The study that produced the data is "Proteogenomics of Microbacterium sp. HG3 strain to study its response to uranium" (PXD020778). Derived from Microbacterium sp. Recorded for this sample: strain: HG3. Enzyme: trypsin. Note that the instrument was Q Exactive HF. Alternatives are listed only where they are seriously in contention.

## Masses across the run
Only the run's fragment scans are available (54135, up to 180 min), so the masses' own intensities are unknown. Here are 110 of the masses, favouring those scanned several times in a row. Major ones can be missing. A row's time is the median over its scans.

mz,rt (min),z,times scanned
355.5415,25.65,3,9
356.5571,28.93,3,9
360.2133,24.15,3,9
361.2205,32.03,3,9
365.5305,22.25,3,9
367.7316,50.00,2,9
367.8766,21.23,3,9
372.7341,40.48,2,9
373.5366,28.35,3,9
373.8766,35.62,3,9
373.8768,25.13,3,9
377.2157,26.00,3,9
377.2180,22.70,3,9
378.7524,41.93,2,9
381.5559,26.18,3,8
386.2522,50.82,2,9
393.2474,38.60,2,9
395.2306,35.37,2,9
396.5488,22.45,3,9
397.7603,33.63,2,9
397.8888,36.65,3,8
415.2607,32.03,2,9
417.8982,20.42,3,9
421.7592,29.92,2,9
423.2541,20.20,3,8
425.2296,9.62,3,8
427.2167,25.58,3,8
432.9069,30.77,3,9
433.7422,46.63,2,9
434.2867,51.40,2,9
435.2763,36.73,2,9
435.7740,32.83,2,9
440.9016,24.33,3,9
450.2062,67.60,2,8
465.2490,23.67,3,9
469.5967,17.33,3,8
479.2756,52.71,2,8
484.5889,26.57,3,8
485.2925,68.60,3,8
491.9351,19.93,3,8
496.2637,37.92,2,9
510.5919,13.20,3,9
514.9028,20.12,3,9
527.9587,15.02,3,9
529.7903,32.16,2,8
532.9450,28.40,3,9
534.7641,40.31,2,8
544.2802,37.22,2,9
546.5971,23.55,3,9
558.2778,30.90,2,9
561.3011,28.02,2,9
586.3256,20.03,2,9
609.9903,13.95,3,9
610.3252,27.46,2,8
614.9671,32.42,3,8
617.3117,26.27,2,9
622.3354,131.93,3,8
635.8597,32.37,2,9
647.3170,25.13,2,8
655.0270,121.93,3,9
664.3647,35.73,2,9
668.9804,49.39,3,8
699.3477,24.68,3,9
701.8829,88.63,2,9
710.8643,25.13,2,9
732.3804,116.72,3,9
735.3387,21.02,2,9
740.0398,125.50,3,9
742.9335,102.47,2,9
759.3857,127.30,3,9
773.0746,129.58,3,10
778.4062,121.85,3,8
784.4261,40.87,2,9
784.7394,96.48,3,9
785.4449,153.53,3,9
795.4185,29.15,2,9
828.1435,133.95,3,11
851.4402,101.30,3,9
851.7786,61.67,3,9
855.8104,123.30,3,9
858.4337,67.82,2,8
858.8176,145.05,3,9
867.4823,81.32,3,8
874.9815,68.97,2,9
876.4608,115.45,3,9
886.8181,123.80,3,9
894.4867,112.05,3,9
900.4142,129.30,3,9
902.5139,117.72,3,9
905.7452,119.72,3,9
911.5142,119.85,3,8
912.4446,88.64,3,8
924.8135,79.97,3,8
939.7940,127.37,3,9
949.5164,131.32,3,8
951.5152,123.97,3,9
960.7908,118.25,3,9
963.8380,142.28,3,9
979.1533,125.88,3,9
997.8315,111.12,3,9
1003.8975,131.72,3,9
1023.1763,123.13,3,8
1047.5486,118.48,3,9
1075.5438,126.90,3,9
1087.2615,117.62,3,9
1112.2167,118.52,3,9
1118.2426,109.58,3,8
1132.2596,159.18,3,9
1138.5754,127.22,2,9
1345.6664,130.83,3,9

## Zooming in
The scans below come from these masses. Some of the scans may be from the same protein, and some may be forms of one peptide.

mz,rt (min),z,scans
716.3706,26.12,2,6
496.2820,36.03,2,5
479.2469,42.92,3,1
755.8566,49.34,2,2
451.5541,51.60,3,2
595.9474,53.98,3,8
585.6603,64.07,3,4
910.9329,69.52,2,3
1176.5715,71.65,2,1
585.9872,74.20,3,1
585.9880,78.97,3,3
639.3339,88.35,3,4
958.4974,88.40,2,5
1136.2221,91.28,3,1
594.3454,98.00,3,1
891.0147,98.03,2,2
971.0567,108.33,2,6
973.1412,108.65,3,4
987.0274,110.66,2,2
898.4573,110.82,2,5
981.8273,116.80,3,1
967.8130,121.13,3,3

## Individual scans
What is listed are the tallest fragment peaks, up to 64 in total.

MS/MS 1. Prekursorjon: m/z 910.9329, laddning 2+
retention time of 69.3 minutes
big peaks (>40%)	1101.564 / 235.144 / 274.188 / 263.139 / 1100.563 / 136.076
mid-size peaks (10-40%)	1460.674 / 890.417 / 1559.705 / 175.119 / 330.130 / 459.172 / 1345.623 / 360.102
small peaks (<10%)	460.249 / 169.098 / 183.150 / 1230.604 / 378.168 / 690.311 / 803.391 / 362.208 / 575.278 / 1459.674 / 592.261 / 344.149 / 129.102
Interpretation: VYVDDEPISLDDADVR - 99%
Annotated peaks:
m/z 175.119: y1
m/z 274.188: y2
m/z 460.249: y4
m/z 575.278: y5
m/z 690.311: y6
m/z 803.391: y7
m/z 890.417: y8
m/z 1100.563: y10
m/z 1459.674: y13
m/z 263.139: b2
m/z 362.208: b3
m/z 592.261: b5
m/z 235.144: a2
m/z 330.130: int. VDD
m/z 360.102: int. DDE
m/z 378.168: int. YVD
m/z 459.172: int. VDDE
m/z 136.076: immonium Y

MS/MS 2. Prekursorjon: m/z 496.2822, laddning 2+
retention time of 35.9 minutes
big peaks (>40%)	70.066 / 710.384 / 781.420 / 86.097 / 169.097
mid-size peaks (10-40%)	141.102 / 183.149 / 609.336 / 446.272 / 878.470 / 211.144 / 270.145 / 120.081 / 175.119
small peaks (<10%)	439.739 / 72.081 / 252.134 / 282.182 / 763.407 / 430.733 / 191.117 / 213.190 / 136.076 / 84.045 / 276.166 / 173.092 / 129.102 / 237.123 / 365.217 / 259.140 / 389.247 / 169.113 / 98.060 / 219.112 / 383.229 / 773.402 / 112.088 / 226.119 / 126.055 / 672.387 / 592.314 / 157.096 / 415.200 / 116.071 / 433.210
Interpretation: LPATYGLTR - 99%
Annotated peaks:
m/z 175.119: y1
m/z 276.166: y2
m/z 389.247: y3
m/z 446.272: y4
m/z 609.336: y5
m/z 710.384: y6
m/z 781.420: y7
m/z 878.470: y8
m/z 439.739: y8^2
m/z 211.144: b2
m/z 282.182: b3
m/z 383.229: b4
m/z 259.140: y2-NH3
m/z 592.314: y5-NH3
m/z 763.407: y7-H2O
m/z 430.733: y8-H2O^2
m/z 365.217: b4-H2O
m/z 183.149: a2
m/z 141.102: int. PA-CO
m/z 169.097: int. PA
m/z 173.092: int. AT
m/z 252.134: int. PAT-H2O
m/z 270.145: int. PAT
m/z 433.210: int. PATY
m/z 70.066: immonium P
m/z 86.097: immonium L/I
m/z 112.088: immonium R-NH3
m/z 136.076: immonium Y

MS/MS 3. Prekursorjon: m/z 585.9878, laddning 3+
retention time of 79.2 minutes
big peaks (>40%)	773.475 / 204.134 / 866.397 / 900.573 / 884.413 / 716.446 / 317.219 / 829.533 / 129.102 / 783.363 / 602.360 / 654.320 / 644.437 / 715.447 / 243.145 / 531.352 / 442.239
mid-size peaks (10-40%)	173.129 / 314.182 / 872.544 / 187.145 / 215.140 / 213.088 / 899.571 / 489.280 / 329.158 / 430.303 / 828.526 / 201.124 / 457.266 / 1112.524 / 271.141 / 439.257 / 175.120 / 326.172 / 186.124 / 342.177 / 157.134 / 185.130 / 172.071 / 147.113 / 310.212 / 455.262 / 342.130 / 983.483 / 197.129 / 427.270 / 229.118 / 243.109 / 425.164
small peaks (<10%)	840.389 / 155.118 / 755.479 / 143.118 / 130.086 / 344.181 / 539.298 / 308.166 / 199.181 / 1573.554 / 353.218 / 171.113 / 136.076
Interpretation: N[+0.9840]GRIPDETVELTLIGK - 90%
Annotated peaks:
m/z 147.113: y1
m/z 204.134: y2
m/z 317.219: y3
m/z 430.303: y4
m/z 531.352: y5
m/z 644.437: y6
m/z 773.475: y7
m/z 872.544: y8
m/z 329.158: b3
m/z 442.239: b4
m/z 539.298: b5
m/z 654.320: b6
m/z 783.363: b7
m/z 884.413: b8
m/z 983.483: b9
m/z 1112.524: b10
m/z 129.102: y1-H2O
m/z 130.086: y1-NH3
m/z 186.124: y2-H2O
m/z 866.397: b8-H2O
m/z 143.118: int. IG-CO
m/z 171.113: int. IG
m/z 173.129: int. TV-CO
m/z 187.145: int. LT-CO
m/z 197.129: int. LT-H2O
m/z 201.124: int. TV
m/z 213.088: int. PD
m/z 215.140: int. LT
m/z 229.118: int. VE
m/z 326.172: int. IPD
m/z 342.130: int. PDE
m/z 344.181: int. ELT
m/z 457.266: int. ELTL

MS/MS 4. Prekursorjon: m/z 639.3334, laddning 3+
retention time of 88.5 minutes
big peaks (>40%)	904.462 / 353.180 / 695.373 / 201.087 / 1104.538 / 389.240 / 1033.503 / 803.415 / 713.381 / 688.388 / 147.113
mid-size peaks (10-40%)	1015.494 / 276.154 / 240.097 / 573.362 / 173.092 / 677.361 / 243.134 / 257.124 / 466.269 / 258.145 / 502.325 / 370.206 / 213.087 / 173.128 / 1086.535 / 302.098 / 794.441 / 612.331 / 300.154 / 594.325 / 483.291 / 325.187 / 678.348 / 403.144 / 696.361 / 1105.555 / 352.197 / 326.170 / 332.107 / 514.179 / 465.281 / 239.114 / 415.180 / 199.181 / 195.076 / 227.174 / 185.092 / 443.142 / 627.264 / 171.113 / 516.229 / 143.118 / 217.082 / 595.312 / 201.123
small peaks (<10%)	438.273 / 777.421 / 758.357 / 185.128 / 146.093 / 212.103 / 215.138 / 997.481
Interpretation: QQLLETVAETDDALLEK - 99%
From: Elongation factor G (fusA, A0A4Y4B0X9, Microbacterium maritypicum)
Annotated peaks:
m/z 147.113: y1
m/z 276.154: y2
m/z 389.240: y3
m/z 502.325: y4
m/z 573.362: y5
m/z 688.388: y6
m/z 803.415: y7
m/z 904.462: y8
m/z 1033.503: y9
m/z 1104.538: y10
m/z 257.124: b2
m/z 370.206: b3
m/z 483.291: b4
m/z 612.331: b5
m/z 713.381: b6
m/z 258.145: y2-H2O
m/z 1015.494: y9-H2O
m/z 1086.535: y10-H2O
m/z 239.114: b2-H2O
m/z 240.097: b2-NH3
m/z 352.197: b3-H2O
m/z 353.180: b3-NH3
m/z 465.281: b4-H2O
m/z 466.269: b4-NH3
m/z 594.325: b5-H2O
m/z 595.312: b5-NH3
m/z 695.373: b6-H2O
m/z 696.361: b6-NH3
m/z 794.441: b7-H2O
m/z 143.118: int. VA-CO
m/z 171.113: int. VA
m/z 173.092: int. AE-CO
m/z 173.128: int. TV-CO
m/z 185.128: int. AL
m/z 199.181: int. LL-CO
m/z 201.087: int. AE
m/z 201.123: int. TV
m/z 215.138: int. LE-CO
m/z 217.082: int. TD
m/z 227.174: int. LL
m/z 243.134: int. LE
m/z 300.154: int. VAE
m/z 302.098: int. DDA
m/z 332.107: int. TDD
m/z 403.144: int. TDDA
m/z 415.180: int. DDAL

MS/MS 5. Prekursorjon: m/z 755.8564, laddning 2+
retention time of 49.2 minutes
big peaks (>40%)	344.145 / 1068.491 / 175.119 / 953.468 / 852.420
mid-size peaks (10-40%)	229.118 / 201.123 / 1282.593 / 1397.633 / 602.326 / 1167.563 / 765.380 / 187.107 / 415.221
Interpretation: IDDVDTSYAQLDR - 99%
Annotated peaks:
m/z 175.119: y1
m/z 602.326: y5
m/z 852.420: y7
m/z 953.468: y8
m/z 1068.491: y9
m/z 1167.563: y10
m/z 1282.593: y11
m/z 229.118: b2
m/z 344.145: b3
m/z 201.123: a2

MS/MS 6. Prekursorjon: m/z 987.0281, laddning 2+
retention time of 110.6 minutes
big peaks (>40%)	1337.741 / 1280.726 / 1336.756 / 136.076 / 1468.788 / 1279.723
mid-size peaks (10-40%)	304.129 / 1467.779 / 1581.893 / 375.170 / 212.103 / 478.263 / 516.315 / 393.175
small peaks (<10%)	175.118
Interpretation: YGTALMGPPVIELDEVLR - 90%
Annotated peaks:
m/z 175.118: y1
m/z 516.315: y4
m/z 1279.723: y11
m/z 1336.756: y12
m/z 1467.779: y13
m/z 393.175: b4
m/z 304.129: b3-H2O
m/z 375.170: b4-H2O
m/z 136.076: immonium Y

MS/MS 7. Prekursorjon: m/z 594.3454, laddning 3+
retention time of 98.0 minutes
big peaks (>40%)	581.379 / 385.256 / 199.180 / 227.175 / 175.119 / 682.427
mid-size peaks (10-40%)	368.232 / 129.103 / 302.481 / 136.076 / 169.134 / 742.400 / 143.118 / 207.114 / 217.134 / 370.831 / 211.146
Interpretation: ILVETDAPFLTPVPLR - 90%
From: TatD family hydrolase (PWF71_11905, A0AAJ5SHN1, Microbacterium maritypicum)
Annotated peaks:
m/z 175.119: y1
m/z 385.256: y3
m/z 581.379: y5
m/z 682.427: y6
m/z 227.175: b2
m/z 742.400: b7
m/z 368.232: y3-NH3
m/z 199.180: a2
m/z 211.146: int. PL

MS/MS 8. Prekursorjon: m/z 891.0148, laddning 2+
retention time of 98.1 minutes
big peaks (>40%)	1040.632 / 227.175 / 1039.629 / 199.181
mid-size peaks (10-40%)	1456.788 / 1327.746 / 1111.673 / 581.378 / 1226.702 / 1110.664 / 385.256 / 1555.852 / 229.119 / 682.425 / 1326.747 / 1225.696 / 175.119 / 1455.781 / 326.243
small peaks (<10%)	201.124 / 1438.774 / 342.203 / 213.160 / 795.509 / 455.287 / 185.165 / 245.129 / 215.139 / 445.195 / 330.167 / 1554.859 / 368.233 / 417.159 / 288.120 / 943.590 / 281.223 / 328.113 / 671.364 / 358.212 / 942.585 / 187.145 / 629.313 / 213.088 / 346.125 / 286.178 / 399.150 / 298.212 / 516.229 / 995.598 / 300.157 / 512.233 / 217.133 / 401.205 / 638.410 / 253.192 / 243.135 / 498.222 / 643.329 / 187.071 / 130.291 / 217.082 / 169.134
The same neutral mass as scan 7, in a different charge state and at about the same time. Recurring here: that scan's b2, y1, y3, y5 and y6.
Interpretation: ILVETDAPFLTPVPLR - 99%
From: TatD family hydrolase (PWF71_11905, A0AAJ5SHN1, Microbacterium maritypicum)
Annotated peaks:
m/z 175.119: y1
m/z 385.256: y3
m/z 581.378: y5
m/z 682.425: y6
m/z 795.509: y7
m/z 942.585: y8
m/z 1039.629: y9
m/z 1110.664: y10
m/z 1225.696: y11
m/z 1326.747: y12
m/z 1455.781: y13
m/z 1554.859: y14
m/z 227.175: b2
m/z 326.243: b3
m/z 455.287: b4
m/z 671.364: b6
m/z 368.233: y3-NH3
m/z 199.181: a2
m/z 185.165: int. LV-CO
m/z 187.071: int. DA
m/z 187.145: int. LT-CO
m/z 201.124: int. VE-CO
m/z 213.160: int. LV
m/z 215.139: int. LT
m/z 217.082: int. TD
m/z 217.133: int. PF-CO
m/z 229.119: int. VE
m/z 245.129: int. PF
m/z 288.120: int. TDA
m/z 328.113: int. ETD-H2O
m/z 330.167: int. VET
m/z 342.203: int. LVE
m/z 346.125: int. ETD
m/z 358.212: int. PFL
m/z 417.159: int. ETDA
m/z 445.195: int. VETD
m/z 943.590: y8 isotope
m/z 1111.673: y10 isotope

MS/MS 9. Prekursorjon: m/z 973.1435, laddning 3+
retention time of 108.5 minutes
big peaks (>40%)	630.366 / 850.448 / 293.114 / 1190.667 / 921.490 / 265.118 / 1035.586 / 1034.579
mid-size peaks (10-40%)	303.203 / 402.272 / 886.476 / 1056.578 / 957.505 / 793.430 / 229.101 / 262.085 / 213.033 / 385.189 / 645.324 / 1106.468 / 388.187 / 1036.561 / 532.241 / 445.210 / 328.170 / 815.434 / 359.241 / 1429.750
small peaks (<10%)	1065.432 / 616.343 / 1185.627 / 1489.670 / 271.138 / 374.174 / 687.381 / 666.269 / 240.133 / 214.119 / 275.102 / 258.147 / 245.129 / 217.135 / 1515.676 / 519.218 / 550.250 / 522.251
Interpretation: EYIGSIDAGFQDAM[+15.9949]NVGVLAGYPMVGVK - 90%
From: Elongation factor G (fusA, A0A4Y4B0X9, Microbacterium maritypicum)
Annotated peaks:
m/z 303.203: y3
m/z 402.272: y4
m/z 630.366: y6
m/z 793.430: y7
m/z 850.448: y8
m/z 921.490: y9
m/z 1034.579: y10
m/z 1190.667: y12
m/z 293.114: b2
m/z 550.250: b5
m/z 275.102: b2-H2O
m/z 388.187: b3-H2O
m/z 445.210: b4-H2O
m/z 532.241: b5-H2O
m/z 645.324: b6-H2O
m/z 265.118: a2
m/z 214.119: int. NV
m/z 229.101: int. PM
m/z 240.133: int. IGS-H2O
m/z 258.147: int. IGS
m/z 262.085: int. M[+15.9949]N
m/z 328.170: int. PMV
m/z 385.189: int. PMVG
m/z 1035.586: y10 isotope
Probable second peptide in the scan: PETHSNPLDDPTANPFEVAAQAAADIAR, 3+, precursor 973.47. Ions: y3 359.241, y6 616.343, y7 687.381, y8 815.434, y9 886.476, y11 1056.578, y12 1185.627, y14 1429.750

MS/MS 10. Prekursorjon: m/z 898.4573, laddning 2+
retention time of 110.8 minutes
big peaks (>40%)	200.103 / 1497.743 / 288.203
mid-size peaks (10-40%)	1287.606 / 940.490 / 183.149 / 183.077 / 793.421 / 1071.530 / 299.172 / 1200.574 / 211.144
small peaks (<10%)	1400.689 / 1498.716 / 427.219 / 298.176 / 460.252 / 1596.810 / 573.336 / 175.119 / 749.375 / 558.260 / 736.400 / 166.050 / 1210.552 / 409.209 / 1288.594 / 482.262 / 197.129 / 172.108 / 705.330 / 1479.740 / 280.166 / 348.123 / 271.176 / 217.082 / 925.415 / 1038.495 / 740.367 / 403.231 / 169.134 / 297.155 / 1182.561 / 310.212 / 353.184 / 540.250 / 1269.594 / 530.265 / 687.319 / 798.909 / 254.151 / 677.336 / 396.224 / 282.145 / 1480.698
Interpretation: AQVPLSEMFGYIGDLR - 99%
From: Elongation factor G (fusA, A0A4Y4B0X9, Microbacterium maritypicum)
Annotated peaks:
m/z 175.119: y1
m/z 288.203: y2
m/z 403.231: y3
m/z 460.252: y4
m/z 573.336: y5
m/z 736.400: y6
m/z 793.421: y7
m/z 940.490: y8
m/z 1071.530: y9
m/z 1200.574: y10
m/z 1287.606: y11
m/z 1400.689: y12
m/z 1497.743: y13
m/z 749.375: y13^2
m/z 1596.810: y14
m/z 798.909: y14^2
m/z 200.103: b2
m/z 299.172: b3
m/z 396.224: b4
m/z 1182.561: y10-H2O
m/z 1269.594: y11-H2O
m/z 1479.740: y13-H2O
m/z 740.367: y13-H2O^2
m/z 183.077: b2-NH3
m/z 282.145: b3-NH3
m/z 172.108: a2
m/z 271.176: a3
m/z 169.134: int. VP-CO
m/z 183.149: int. PL-CO
m/z 197.129: int. VP
m/z 211.144: int. PL
m/z 217.082: int. SE
m/z 280.166: int. PLS-H2O
m/z 298.176: int. PLS
m/z 310.212: int. VPL
m/z 348.123: int. SEM
m/z 427.219: int. PLSE
m/z 558.260: int. PLSEM
m/z 705.330: int. PLSEMF

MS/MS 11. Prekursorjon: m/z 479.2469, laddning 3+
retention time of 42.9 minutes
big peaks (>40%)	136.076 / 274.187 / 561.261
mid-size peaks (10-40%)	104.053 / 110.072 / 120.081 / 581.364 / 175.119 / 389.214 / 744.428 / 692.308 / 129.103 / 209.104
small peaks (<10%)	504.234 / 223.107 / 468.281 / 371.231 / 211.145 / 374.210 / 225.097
Interpretation: KLEPLYMGDDVR - 99%
Annotated peaks:
m/z 175.119: y1
m/z 274.187: y2
m/z 389.214: y3
m/z 561.261: y5
m/z 692.308: y6
m/z 371.231: b3
m/z 468.281: b4
m/z 581.364: b5
m/z 744.428: b6
m/z 211.145: int. PL
m/z 104.053: immonium M
m/z 136.076: immonium Y

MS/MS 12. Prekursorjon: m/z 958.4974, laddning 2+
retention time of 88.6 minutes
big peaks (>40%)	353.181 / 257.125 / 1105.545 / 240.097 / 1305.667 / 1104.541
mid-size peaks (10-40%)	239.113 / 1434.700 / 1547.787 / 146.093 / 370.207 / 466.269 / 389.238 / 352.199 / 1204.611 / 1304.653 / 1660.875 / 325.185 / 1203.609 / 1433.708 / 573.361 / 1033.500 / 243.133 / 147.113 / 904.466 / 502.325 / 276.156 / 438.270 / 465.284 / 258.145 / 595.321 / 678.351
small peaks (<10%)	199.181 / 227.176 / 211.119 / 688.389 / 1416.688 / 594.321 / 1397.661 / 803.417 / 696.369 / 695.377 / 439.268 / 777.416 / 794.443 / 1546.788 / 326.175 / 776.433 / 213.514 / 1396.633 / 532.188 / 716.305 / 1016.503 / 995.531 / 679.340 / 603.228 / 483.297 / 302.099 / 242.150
The same neutral mass as scan 4, in a different charge state and at about the same time. Shared peaks include scan 4's y3, y4, y5, y6, y7, y8, y9 and y10.
Interpretation: QQLLETVAETDDALLEK - 99%
From: Elongation factor G (fusA, A0A4Y4B0X9, Microbacterium maritypicum)
Annotated peaks:
m/z 147.113: y1
m/z 276.156: y2
m/z 389.238: y3
m/z 502.325: y4
m/z 573.361: y5
m/z 688.389: y6
m/z 803.417: y7
m/z 904.466: y8
m/z 1033.500: y9
m/z 1104.541: y10
m/z 1203.609: y11
m/z 1304.653: y12
m/z 1433.708: y13
m/z 1546.788: y14
m/z 257.125: b2
m/z 370.207: b3
m/z 483.297: b4
m/z 258.145: y2-H2O
m/z 1416.688: y13-NH3
m/z 239.113: b2-H2O
m/z 240.097: b2-NH3
m/z 352.199: b3-H2O
m/z 353.181: b3-NH3
m/z 465.284: b4-H2O
m/z 466.269: b4-NH3
m/z 594.321: b5-H2O
m/z 695.377: b6-H2O
m/z 696.369: b6-NH3
m/z 794.443: b7-H2O
m/z 1397.661: b13-NH3
m/z 199.181: int. LL-CO
m/z 227.176: int. LL
m/z 242.150: int. QL
m/z 243.133: int. LE
m/z 302.099: int. DDA
m/z 1105.545: y10 isotope
m/z 1204.611: y11 isotope
m/z 1434.700: y13 isotope

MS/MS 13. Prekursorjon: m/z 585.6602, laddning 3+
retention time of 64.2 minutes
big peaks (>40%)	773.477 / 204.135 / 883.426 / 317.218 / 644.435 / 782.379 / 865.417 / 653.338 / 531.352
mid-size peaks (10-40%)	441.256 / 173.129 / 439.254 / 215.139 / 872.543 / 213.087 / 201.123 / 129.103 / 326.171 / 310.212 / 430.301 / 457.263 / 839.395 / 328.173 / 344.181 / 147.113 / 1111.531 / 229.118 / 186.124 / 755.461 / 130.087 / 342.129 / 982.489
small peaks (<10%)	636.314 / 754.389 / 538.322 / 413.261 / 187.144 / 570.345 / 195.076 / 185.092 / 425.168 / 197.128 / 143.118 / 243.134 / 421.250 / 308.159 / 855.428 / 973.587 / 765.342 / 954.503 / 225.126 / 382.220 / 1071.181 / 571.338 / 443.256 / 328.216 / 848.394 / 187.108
Against scan 3, the neutral mass is about 0.98 Da lighter. Recurring here: that scan's y1, y2, y3, y4, y5, y6, y7 and y8. Moved by the same mass: that scan's b3 to 328.173, b4 to 441.256, b6 to 653.338, b7 to 782.379, b8 to 883.426.
Interpretation: NGRIPDETVELTLIGK - 99%
Annotated peaks:
m/z 147.113: y1
m/z 204.135: y2
m/z 317.218: y3
m/z 430.301: y4
m/z 531.352: y5
m/z 644.435: y6
m/z 773.477: y7
m/z 872.543: y8
m/z 973.587: y9
m/z 328.173: b3
m/z 441.256: b4
m/z 653.338: b6
m/z 782.379: b7
m/z 883.426: b8
m/z 982.489: b9
m/z 1111.531: b10
m/z 129.103: y1-H2O
m/z 130.087: y1-NH3
m/z 186.124: y2-H2O
m/z 187.108: y2-NH3
m/z 755.461: y7-H2O
m/z 636.314: b6-NH3
m/z 765.342: b7-NH3
m/z 865.417: b8-H2O
m/z 413.261: a4
m/z 754.389: a7
m/z 855.428: a8
m/z 954.503: a9
m/z 173.129: int. TV-CO
m/z 185.092: int. PD-CO
m/z 187.144: int. LT-CO
m/z 197.128: int. LT-H2O
m/z 201.123: int. TV
m/z 213.087: int. PD
m/z 215.139: int. LT
m/z 225.126: int. EL-H2O
m/z 229.118: int. VE
m/z 243.134: int. EL
m/z 326.171: int. IPD
m/z 342.129: int. PDE
m/z 344.181: int. ELT
m/z 457.263: int. ELTL

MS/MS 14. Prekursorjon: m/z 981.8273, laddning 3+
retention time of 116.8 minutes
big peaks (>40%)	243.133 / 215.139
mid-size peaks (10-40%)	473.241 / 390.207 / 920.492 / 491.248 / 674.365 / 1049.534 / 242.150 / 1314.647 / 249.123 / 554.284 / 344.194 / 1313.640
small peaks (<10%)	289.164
Interpretation: IQ[+0.9840]FTIEPLDLDSEKTYEFVNAVTGGR - 85%
From: Elongation factor G (fusA, A0A4Y4B0X9, Microbacterium maritypicum)
Annotated peaks:
m/z 289.164: y3
m/z 674.365: y7
m/z 920.492: y9
m/z 1049.534: y10
m/z 1313.640: y12
m/z 243.133: b2
m/z 390.207: b3
m/z 491.248: b4
m/z 473.241: b4-H2O
m/z 215.139: a2
m/z 249.123: int. FT
m/z 554.284: int. PLDLD
m/z 1314.647: y12 isotope

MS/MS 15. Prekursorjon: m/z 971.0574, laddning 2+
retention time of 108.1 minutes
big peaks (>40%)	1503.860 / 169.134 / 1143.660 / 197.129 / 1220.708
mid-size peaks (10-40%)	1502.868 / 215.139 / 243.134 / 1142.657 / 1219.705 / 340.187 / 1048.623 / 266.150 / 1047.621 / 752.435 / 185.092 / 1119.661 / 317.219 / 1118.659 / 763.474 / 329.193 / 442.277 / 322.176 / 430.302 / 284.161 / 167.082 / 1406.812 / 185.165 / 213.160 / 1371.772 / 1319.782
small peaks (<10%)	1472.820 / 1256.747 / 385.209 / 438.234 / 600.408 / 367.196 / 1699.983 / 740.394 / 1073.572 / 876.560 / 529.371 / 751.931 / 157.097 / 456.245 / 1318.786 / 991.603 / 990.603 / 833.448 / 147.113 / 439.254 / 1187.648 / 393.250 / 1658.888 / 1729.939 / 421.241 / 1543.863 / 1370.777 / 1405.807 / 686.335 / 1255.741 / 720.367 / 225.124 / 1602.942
Interpretation: EIPVPSVTAGNIYAVIGLK - 99%
From: Elongation factor G (fusA, A0A4Y4B0X9, Microbacterium maritypicum)
Annotated peaks:
m/z 147.113: y1
m/z 317.219: y3
m/z 430.302: y4
m/z 529.371: y5
m/z 600.408: y6
m/z 763.474: y7
m/z 876.560: y8
m/z 990.603: y9
m/z 1047.621: y10
m/z 1118.659: y11
m/z 1219.705: y12
m/z 1318.786: y13
m/z 1405.807: y14
m/z 1502.868: y15
m/z 751.931: y15^2
m/z 243.134: b2
m/z 340.187: b3
m/z 439.254: b4
m/z 225.124: b2-H2O
m/z 322.176: b3-H2O
m/z 421.241: b4-H2O
m/z 215.139: a2
m/z 266.150: int. VPS-H2O
m/z 284.161: int. VPS
m/z 385.209: int. PSVT
m/z 456.245: int. PSVTA
m/z 991.603: y9 isotope
m/z 1048.623: y10 isotope
m/z 1119.661: y11 isotope

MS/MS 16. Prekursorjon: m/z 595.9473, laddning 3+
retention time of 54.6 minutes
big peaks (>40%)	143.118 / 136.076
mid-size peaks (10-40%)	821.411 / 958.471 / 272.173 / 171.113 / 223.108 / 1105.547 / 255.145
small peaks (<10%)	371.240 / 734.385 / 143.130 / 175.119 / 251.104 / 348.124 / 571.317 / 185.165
Interpretation: AVYSMEFHSYAEVPR - 99%
From: Elongation factor G (fusA, A0A4Y4B0X9, Microbacterium maritypicum)
Annotated peaks:
m/z 175.119: y1
m/z 272.173: y2
m/z 371.240: y3
m/z 571.317: y5
m/z 734.385: y6
m/z 821.411: y7
m/z 958.471: y8
m/z 1105.547: y9
m/z 171.113: b2
m/z 255.145: y2-NH3
m/z 143.118: a2
m/z 223.108: int. YS-CO
m/z 251.104: int. YS
m/z 348.124: int. SME
m/z 136.076: immonium Y

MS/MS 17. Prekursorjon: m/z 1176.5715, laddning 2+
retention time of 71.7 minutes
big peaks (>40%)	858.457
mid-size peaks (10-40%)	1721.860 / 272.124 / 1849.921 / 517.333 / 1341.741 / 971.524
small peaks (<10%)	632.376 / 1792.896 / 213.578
Interpretation: GDVTMGASYEIQEIPEDLKEK - 90%
From: Elongation factor G (fusA, A0A4Y4B0X9, Microbacterium maritypicum)
Annotated peaks:
m/z 517.333: y4
m/z 858.457: y7
m/z 971.524: y8
m/z 1341.741: y11
m/z 272.124: b3

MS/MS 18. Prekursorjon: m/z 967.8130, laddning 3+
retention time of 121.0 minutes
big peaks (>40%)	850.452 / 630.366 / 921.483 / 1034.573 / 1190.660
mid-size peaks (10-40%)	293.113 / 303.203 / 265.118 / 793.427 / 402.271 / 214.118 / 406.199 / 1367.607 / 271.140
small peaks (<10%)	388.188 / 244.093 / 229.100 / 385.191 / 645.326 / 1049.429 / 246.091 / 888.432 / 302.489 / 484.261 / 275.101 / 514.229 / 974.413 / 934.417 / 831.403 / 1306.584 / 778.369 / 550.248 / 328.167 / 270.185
Compared with scan 9, this peptide measures about 15.99 Da lighter. Shared peaks include that scan's y3, y4, y6, y7, y8, y9, y10 and y12.
Interpretation: EYIGSIDAGFQDAMNVGVLAGYPMVGVK - 90%
From: Elongation factor G (fusA, A0A4Y4B0X9, Microbacterium maritypicum)
Annotated peaks:
m/z 303.203: y3
m/z 402.271: y4
m/z 630.366: y6
m/z 793.427: y7
m/z 850.452: y8
m/z 921.483: y9
m/z 1034.573: y10
m/z 1190.660: y12
m/z 293.113: b2
m/z 406.199: b3
m/z 550.248: b5
m/z 778.369: b7
m/z 1367.607: b13
m/z 275.101: b2-H2O
m/z 388.188: b3-H2O
m/z 645.326: b6-H2O
m/z 831.403: b8-H2O
m/z 265.118: a2
m/z 214.118: int. NV
m/z 229.100: int. PM
m/z 244.093: int. QD
m/z 246.091: int. MN
m/z 271.140: int. NVG
m/z 328.167: int. PMV
m/z 385.191: int. PMVG
m/z 484.261: int. PMVGV

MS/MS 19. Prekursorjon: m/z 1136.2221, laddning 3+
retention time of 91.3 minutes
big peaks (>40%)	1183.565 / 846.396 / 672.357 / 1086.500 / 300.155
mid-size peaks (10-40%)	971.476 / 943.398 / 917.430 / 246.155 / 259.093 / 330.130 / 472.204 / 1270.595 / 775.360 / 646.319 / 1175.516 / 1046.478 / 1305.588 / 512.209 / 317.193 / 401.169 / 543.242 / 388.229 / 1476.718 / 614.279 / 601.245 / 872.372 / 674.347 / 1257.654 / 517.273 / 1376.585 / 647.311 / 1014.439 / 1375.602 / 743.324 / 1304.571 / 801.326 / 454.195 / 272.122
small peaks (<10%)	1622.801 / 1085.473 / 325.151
Interpretation: DLAFNLGGHVNHSIFWTNLSPNGGGEPEGELK - 60%
Annotated peaks:
m/z 672.357: y6
m/z 1086.500: y11
m/z 1183.565: y12
m/z 1270.595: y13
m/z 300.155: b3
m/z 674.347: b6
m/z 1622.801: b15
m/z 512.209: int. PNGGGE

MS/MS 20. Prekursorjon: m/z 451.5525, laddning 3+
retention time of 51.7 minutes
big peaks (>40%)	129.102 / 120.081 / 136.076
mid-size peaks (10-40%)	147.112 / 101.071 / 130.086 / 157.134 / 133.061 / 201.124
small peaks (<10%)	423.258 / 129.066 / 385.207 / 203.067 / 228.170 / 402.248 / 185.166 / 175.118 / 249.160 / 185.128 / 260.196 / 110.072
Interpretation: unknown

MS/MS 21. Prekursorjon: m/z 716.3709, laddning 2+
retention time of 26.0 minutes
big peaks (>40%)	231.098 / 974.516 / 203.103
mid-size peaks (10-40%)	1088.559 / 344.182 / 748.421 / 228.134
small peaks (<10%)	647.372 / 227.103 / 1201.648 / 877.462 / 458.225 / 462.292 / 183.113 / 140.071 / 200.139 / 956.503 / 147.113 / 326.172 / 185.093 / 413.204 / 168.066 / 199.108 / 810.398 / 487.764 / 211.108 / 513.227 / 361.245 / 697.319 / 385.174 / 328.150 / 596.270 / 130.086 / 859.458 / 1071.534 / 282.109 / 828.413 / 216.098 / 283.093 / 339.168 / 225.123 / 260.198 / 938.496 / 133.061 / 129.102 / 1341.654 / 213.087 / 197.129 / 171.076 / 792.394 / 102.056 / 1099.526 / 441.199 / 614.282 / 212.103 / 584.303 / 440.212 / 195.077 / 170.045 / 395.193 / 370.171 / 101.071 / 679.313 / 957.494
Interpretation: TELNPETGQTTIK - 99%
From: Elongation factor G (fusA, A0A4Y4B0X9, Microbacterium maritypicum)
Annotated peaks:
m/z 147.113: y1
m/z 260.198: y2
m/z 361.245: y3
m/z 462.292: y4
m/z 647.372: y6
m/z 748.421: y7
m/z 877.462: y8
m/z 974.516: y9
m/z 487.764: y9^2
m/z 1088.559: y10
m/z 1201.648: y11
m/z 231.098: b2
m/z 344.182: b3
m/z 458.225: b4
m/z 129.102: y1-H2O
m/z 130.086: y1-NH3
m/z 859.458: y8-H2O
m/z 956.503: y9-H2O
m/z 957.494: y9-NH3
m/z 1071.534: y10-NH3
m/z 213.087: b2-H2O
m/z 326.172: b3-H2O
m/z 440.212: b4-H2O
m/z 441.199: b4-NH3
m/z 203.103: a2
m/z 199.108: int. PE-CO
m/z 200.139: int. LN-CO
m/z 212.103: int. NP
m/z 227.103: int. PE
m/z 228.134: int. LN
m/z 328.150: int. PET
m/z 385.174: int. PETG
m/z 513.227: int. PETGQ
m/z 614.282: int. PETGQT
m/z 101.071: immonium Q
m/z 102.056: immonium E

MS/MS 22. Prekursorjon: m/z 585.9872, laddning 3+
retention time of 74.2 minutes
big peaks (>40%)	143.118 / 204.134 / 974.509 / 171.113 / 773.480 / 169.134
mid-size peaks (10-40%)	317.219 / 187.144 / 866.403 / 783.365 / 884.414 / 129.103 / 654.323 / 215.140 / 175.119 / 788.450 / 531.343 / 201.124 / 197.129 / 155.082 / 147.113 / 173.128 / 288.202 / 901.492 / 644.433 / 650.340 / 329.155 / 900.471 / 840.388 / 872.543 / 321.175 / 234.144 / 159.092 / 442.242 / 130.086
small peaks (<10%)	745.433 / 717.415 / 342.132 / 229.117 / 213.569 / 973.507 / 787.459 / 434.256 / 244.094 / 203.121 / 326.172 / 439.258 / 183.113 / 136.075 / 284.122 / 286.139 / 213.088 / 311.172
The same precursor as scan 3, but 5 min earlier. The peaks in common include that scan's b7, b8, y1, y2, y3, y6, y7 and y8.
Interpretation: N[+0.9840]GRIPDETVELTLIGK - 98%
Annotated peaks:
m/z 147.113: y1
m/z 204.134: y2
m/z 317.219: y3
m/z 644.433: y6
m/z 773.480: y7
m/z 872.543: y8
m/z 329.155: b3
m/z 442.242: b4
m/z 654.323: b6
m/z 783.365: b7
m/z 884.414: b8
m/z 129.103: y1-H2O
m/z 130.086: y1-NH3
m/z 866.403: b8-H2O
m/z 326.172: int. IPD
m/z 342.132: int. PDE

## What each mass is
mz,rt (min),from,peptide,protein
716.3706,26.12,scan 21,TELNPETGQTTIK,fusA
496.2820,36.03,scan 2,LPATYGLTR,-
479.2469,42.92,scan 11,KLEPLYMGDDVR,-
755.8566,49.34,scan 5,IDDVDTSYAQLDR,-
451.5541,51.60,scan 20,no label,-
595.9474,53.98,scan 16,AVYSMEFHSYAEVPR,fusA
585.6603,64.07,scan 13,NGRIPDETVELTLIGK,-
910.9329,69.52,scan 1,VYVDDEPISLDDADVR,-
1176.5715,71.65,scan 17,GDVTMGASYEIQEIPEDLKEK,fusA
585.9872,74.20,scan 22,N[+0.9840]GRIPDETVELTLIGK,-
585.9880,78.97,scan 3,N[+0.9840]GRIPDETVELTLIGK,-
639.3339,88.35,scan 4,QQLLETVAETDDALLEK,fusA
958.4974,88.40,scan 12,QQLLETVAETDDALLEK,fusA
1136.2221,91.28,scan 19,DLAFNLGGHVNHSIFWTNLSPNGGGEPEGELK (uncertain),-
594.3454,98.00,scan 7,ILVETDAPFLTPVPLR,TatD family hydrolase (A0AAJ5SHN1)
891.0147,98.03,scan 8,ILVETDAPFLTPVPLR,TatD family hydrolase (A0AAJ5SHN1)
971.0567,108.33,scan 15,EIPVPSVTAGNIYAVIGLK,fusA
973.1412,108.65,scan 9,EYIGSIDAGFQDAM[+15.9949]NVGVLAGYPMVGVK,fusA
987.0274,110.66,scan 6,YGTALMGPPVIELDEVLR,-
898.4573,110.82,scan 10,AQVPLSEMFGYIGDLR,fusA
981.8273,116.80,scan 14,IQ[+0.9840]FTIEPLDLDSEKTYEFVNAVTGGR,fusA
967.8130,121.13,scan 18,EYIGSIDAGFQDAMNVGVLAGYPMVGVK,fusA

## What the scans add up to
- Scans 4, 9, 10, 12, 14, 15, 16, 17, 18 and 21: 8 peptides of Elongation factor G (fusA, A0A4Y4B0X9, Microbacterium maritypicum). These scans cover residues 194-214, 220-236, 371-389, 447-459, 518-543, 547-574, 655-670 and 677-691 of its 704 residues.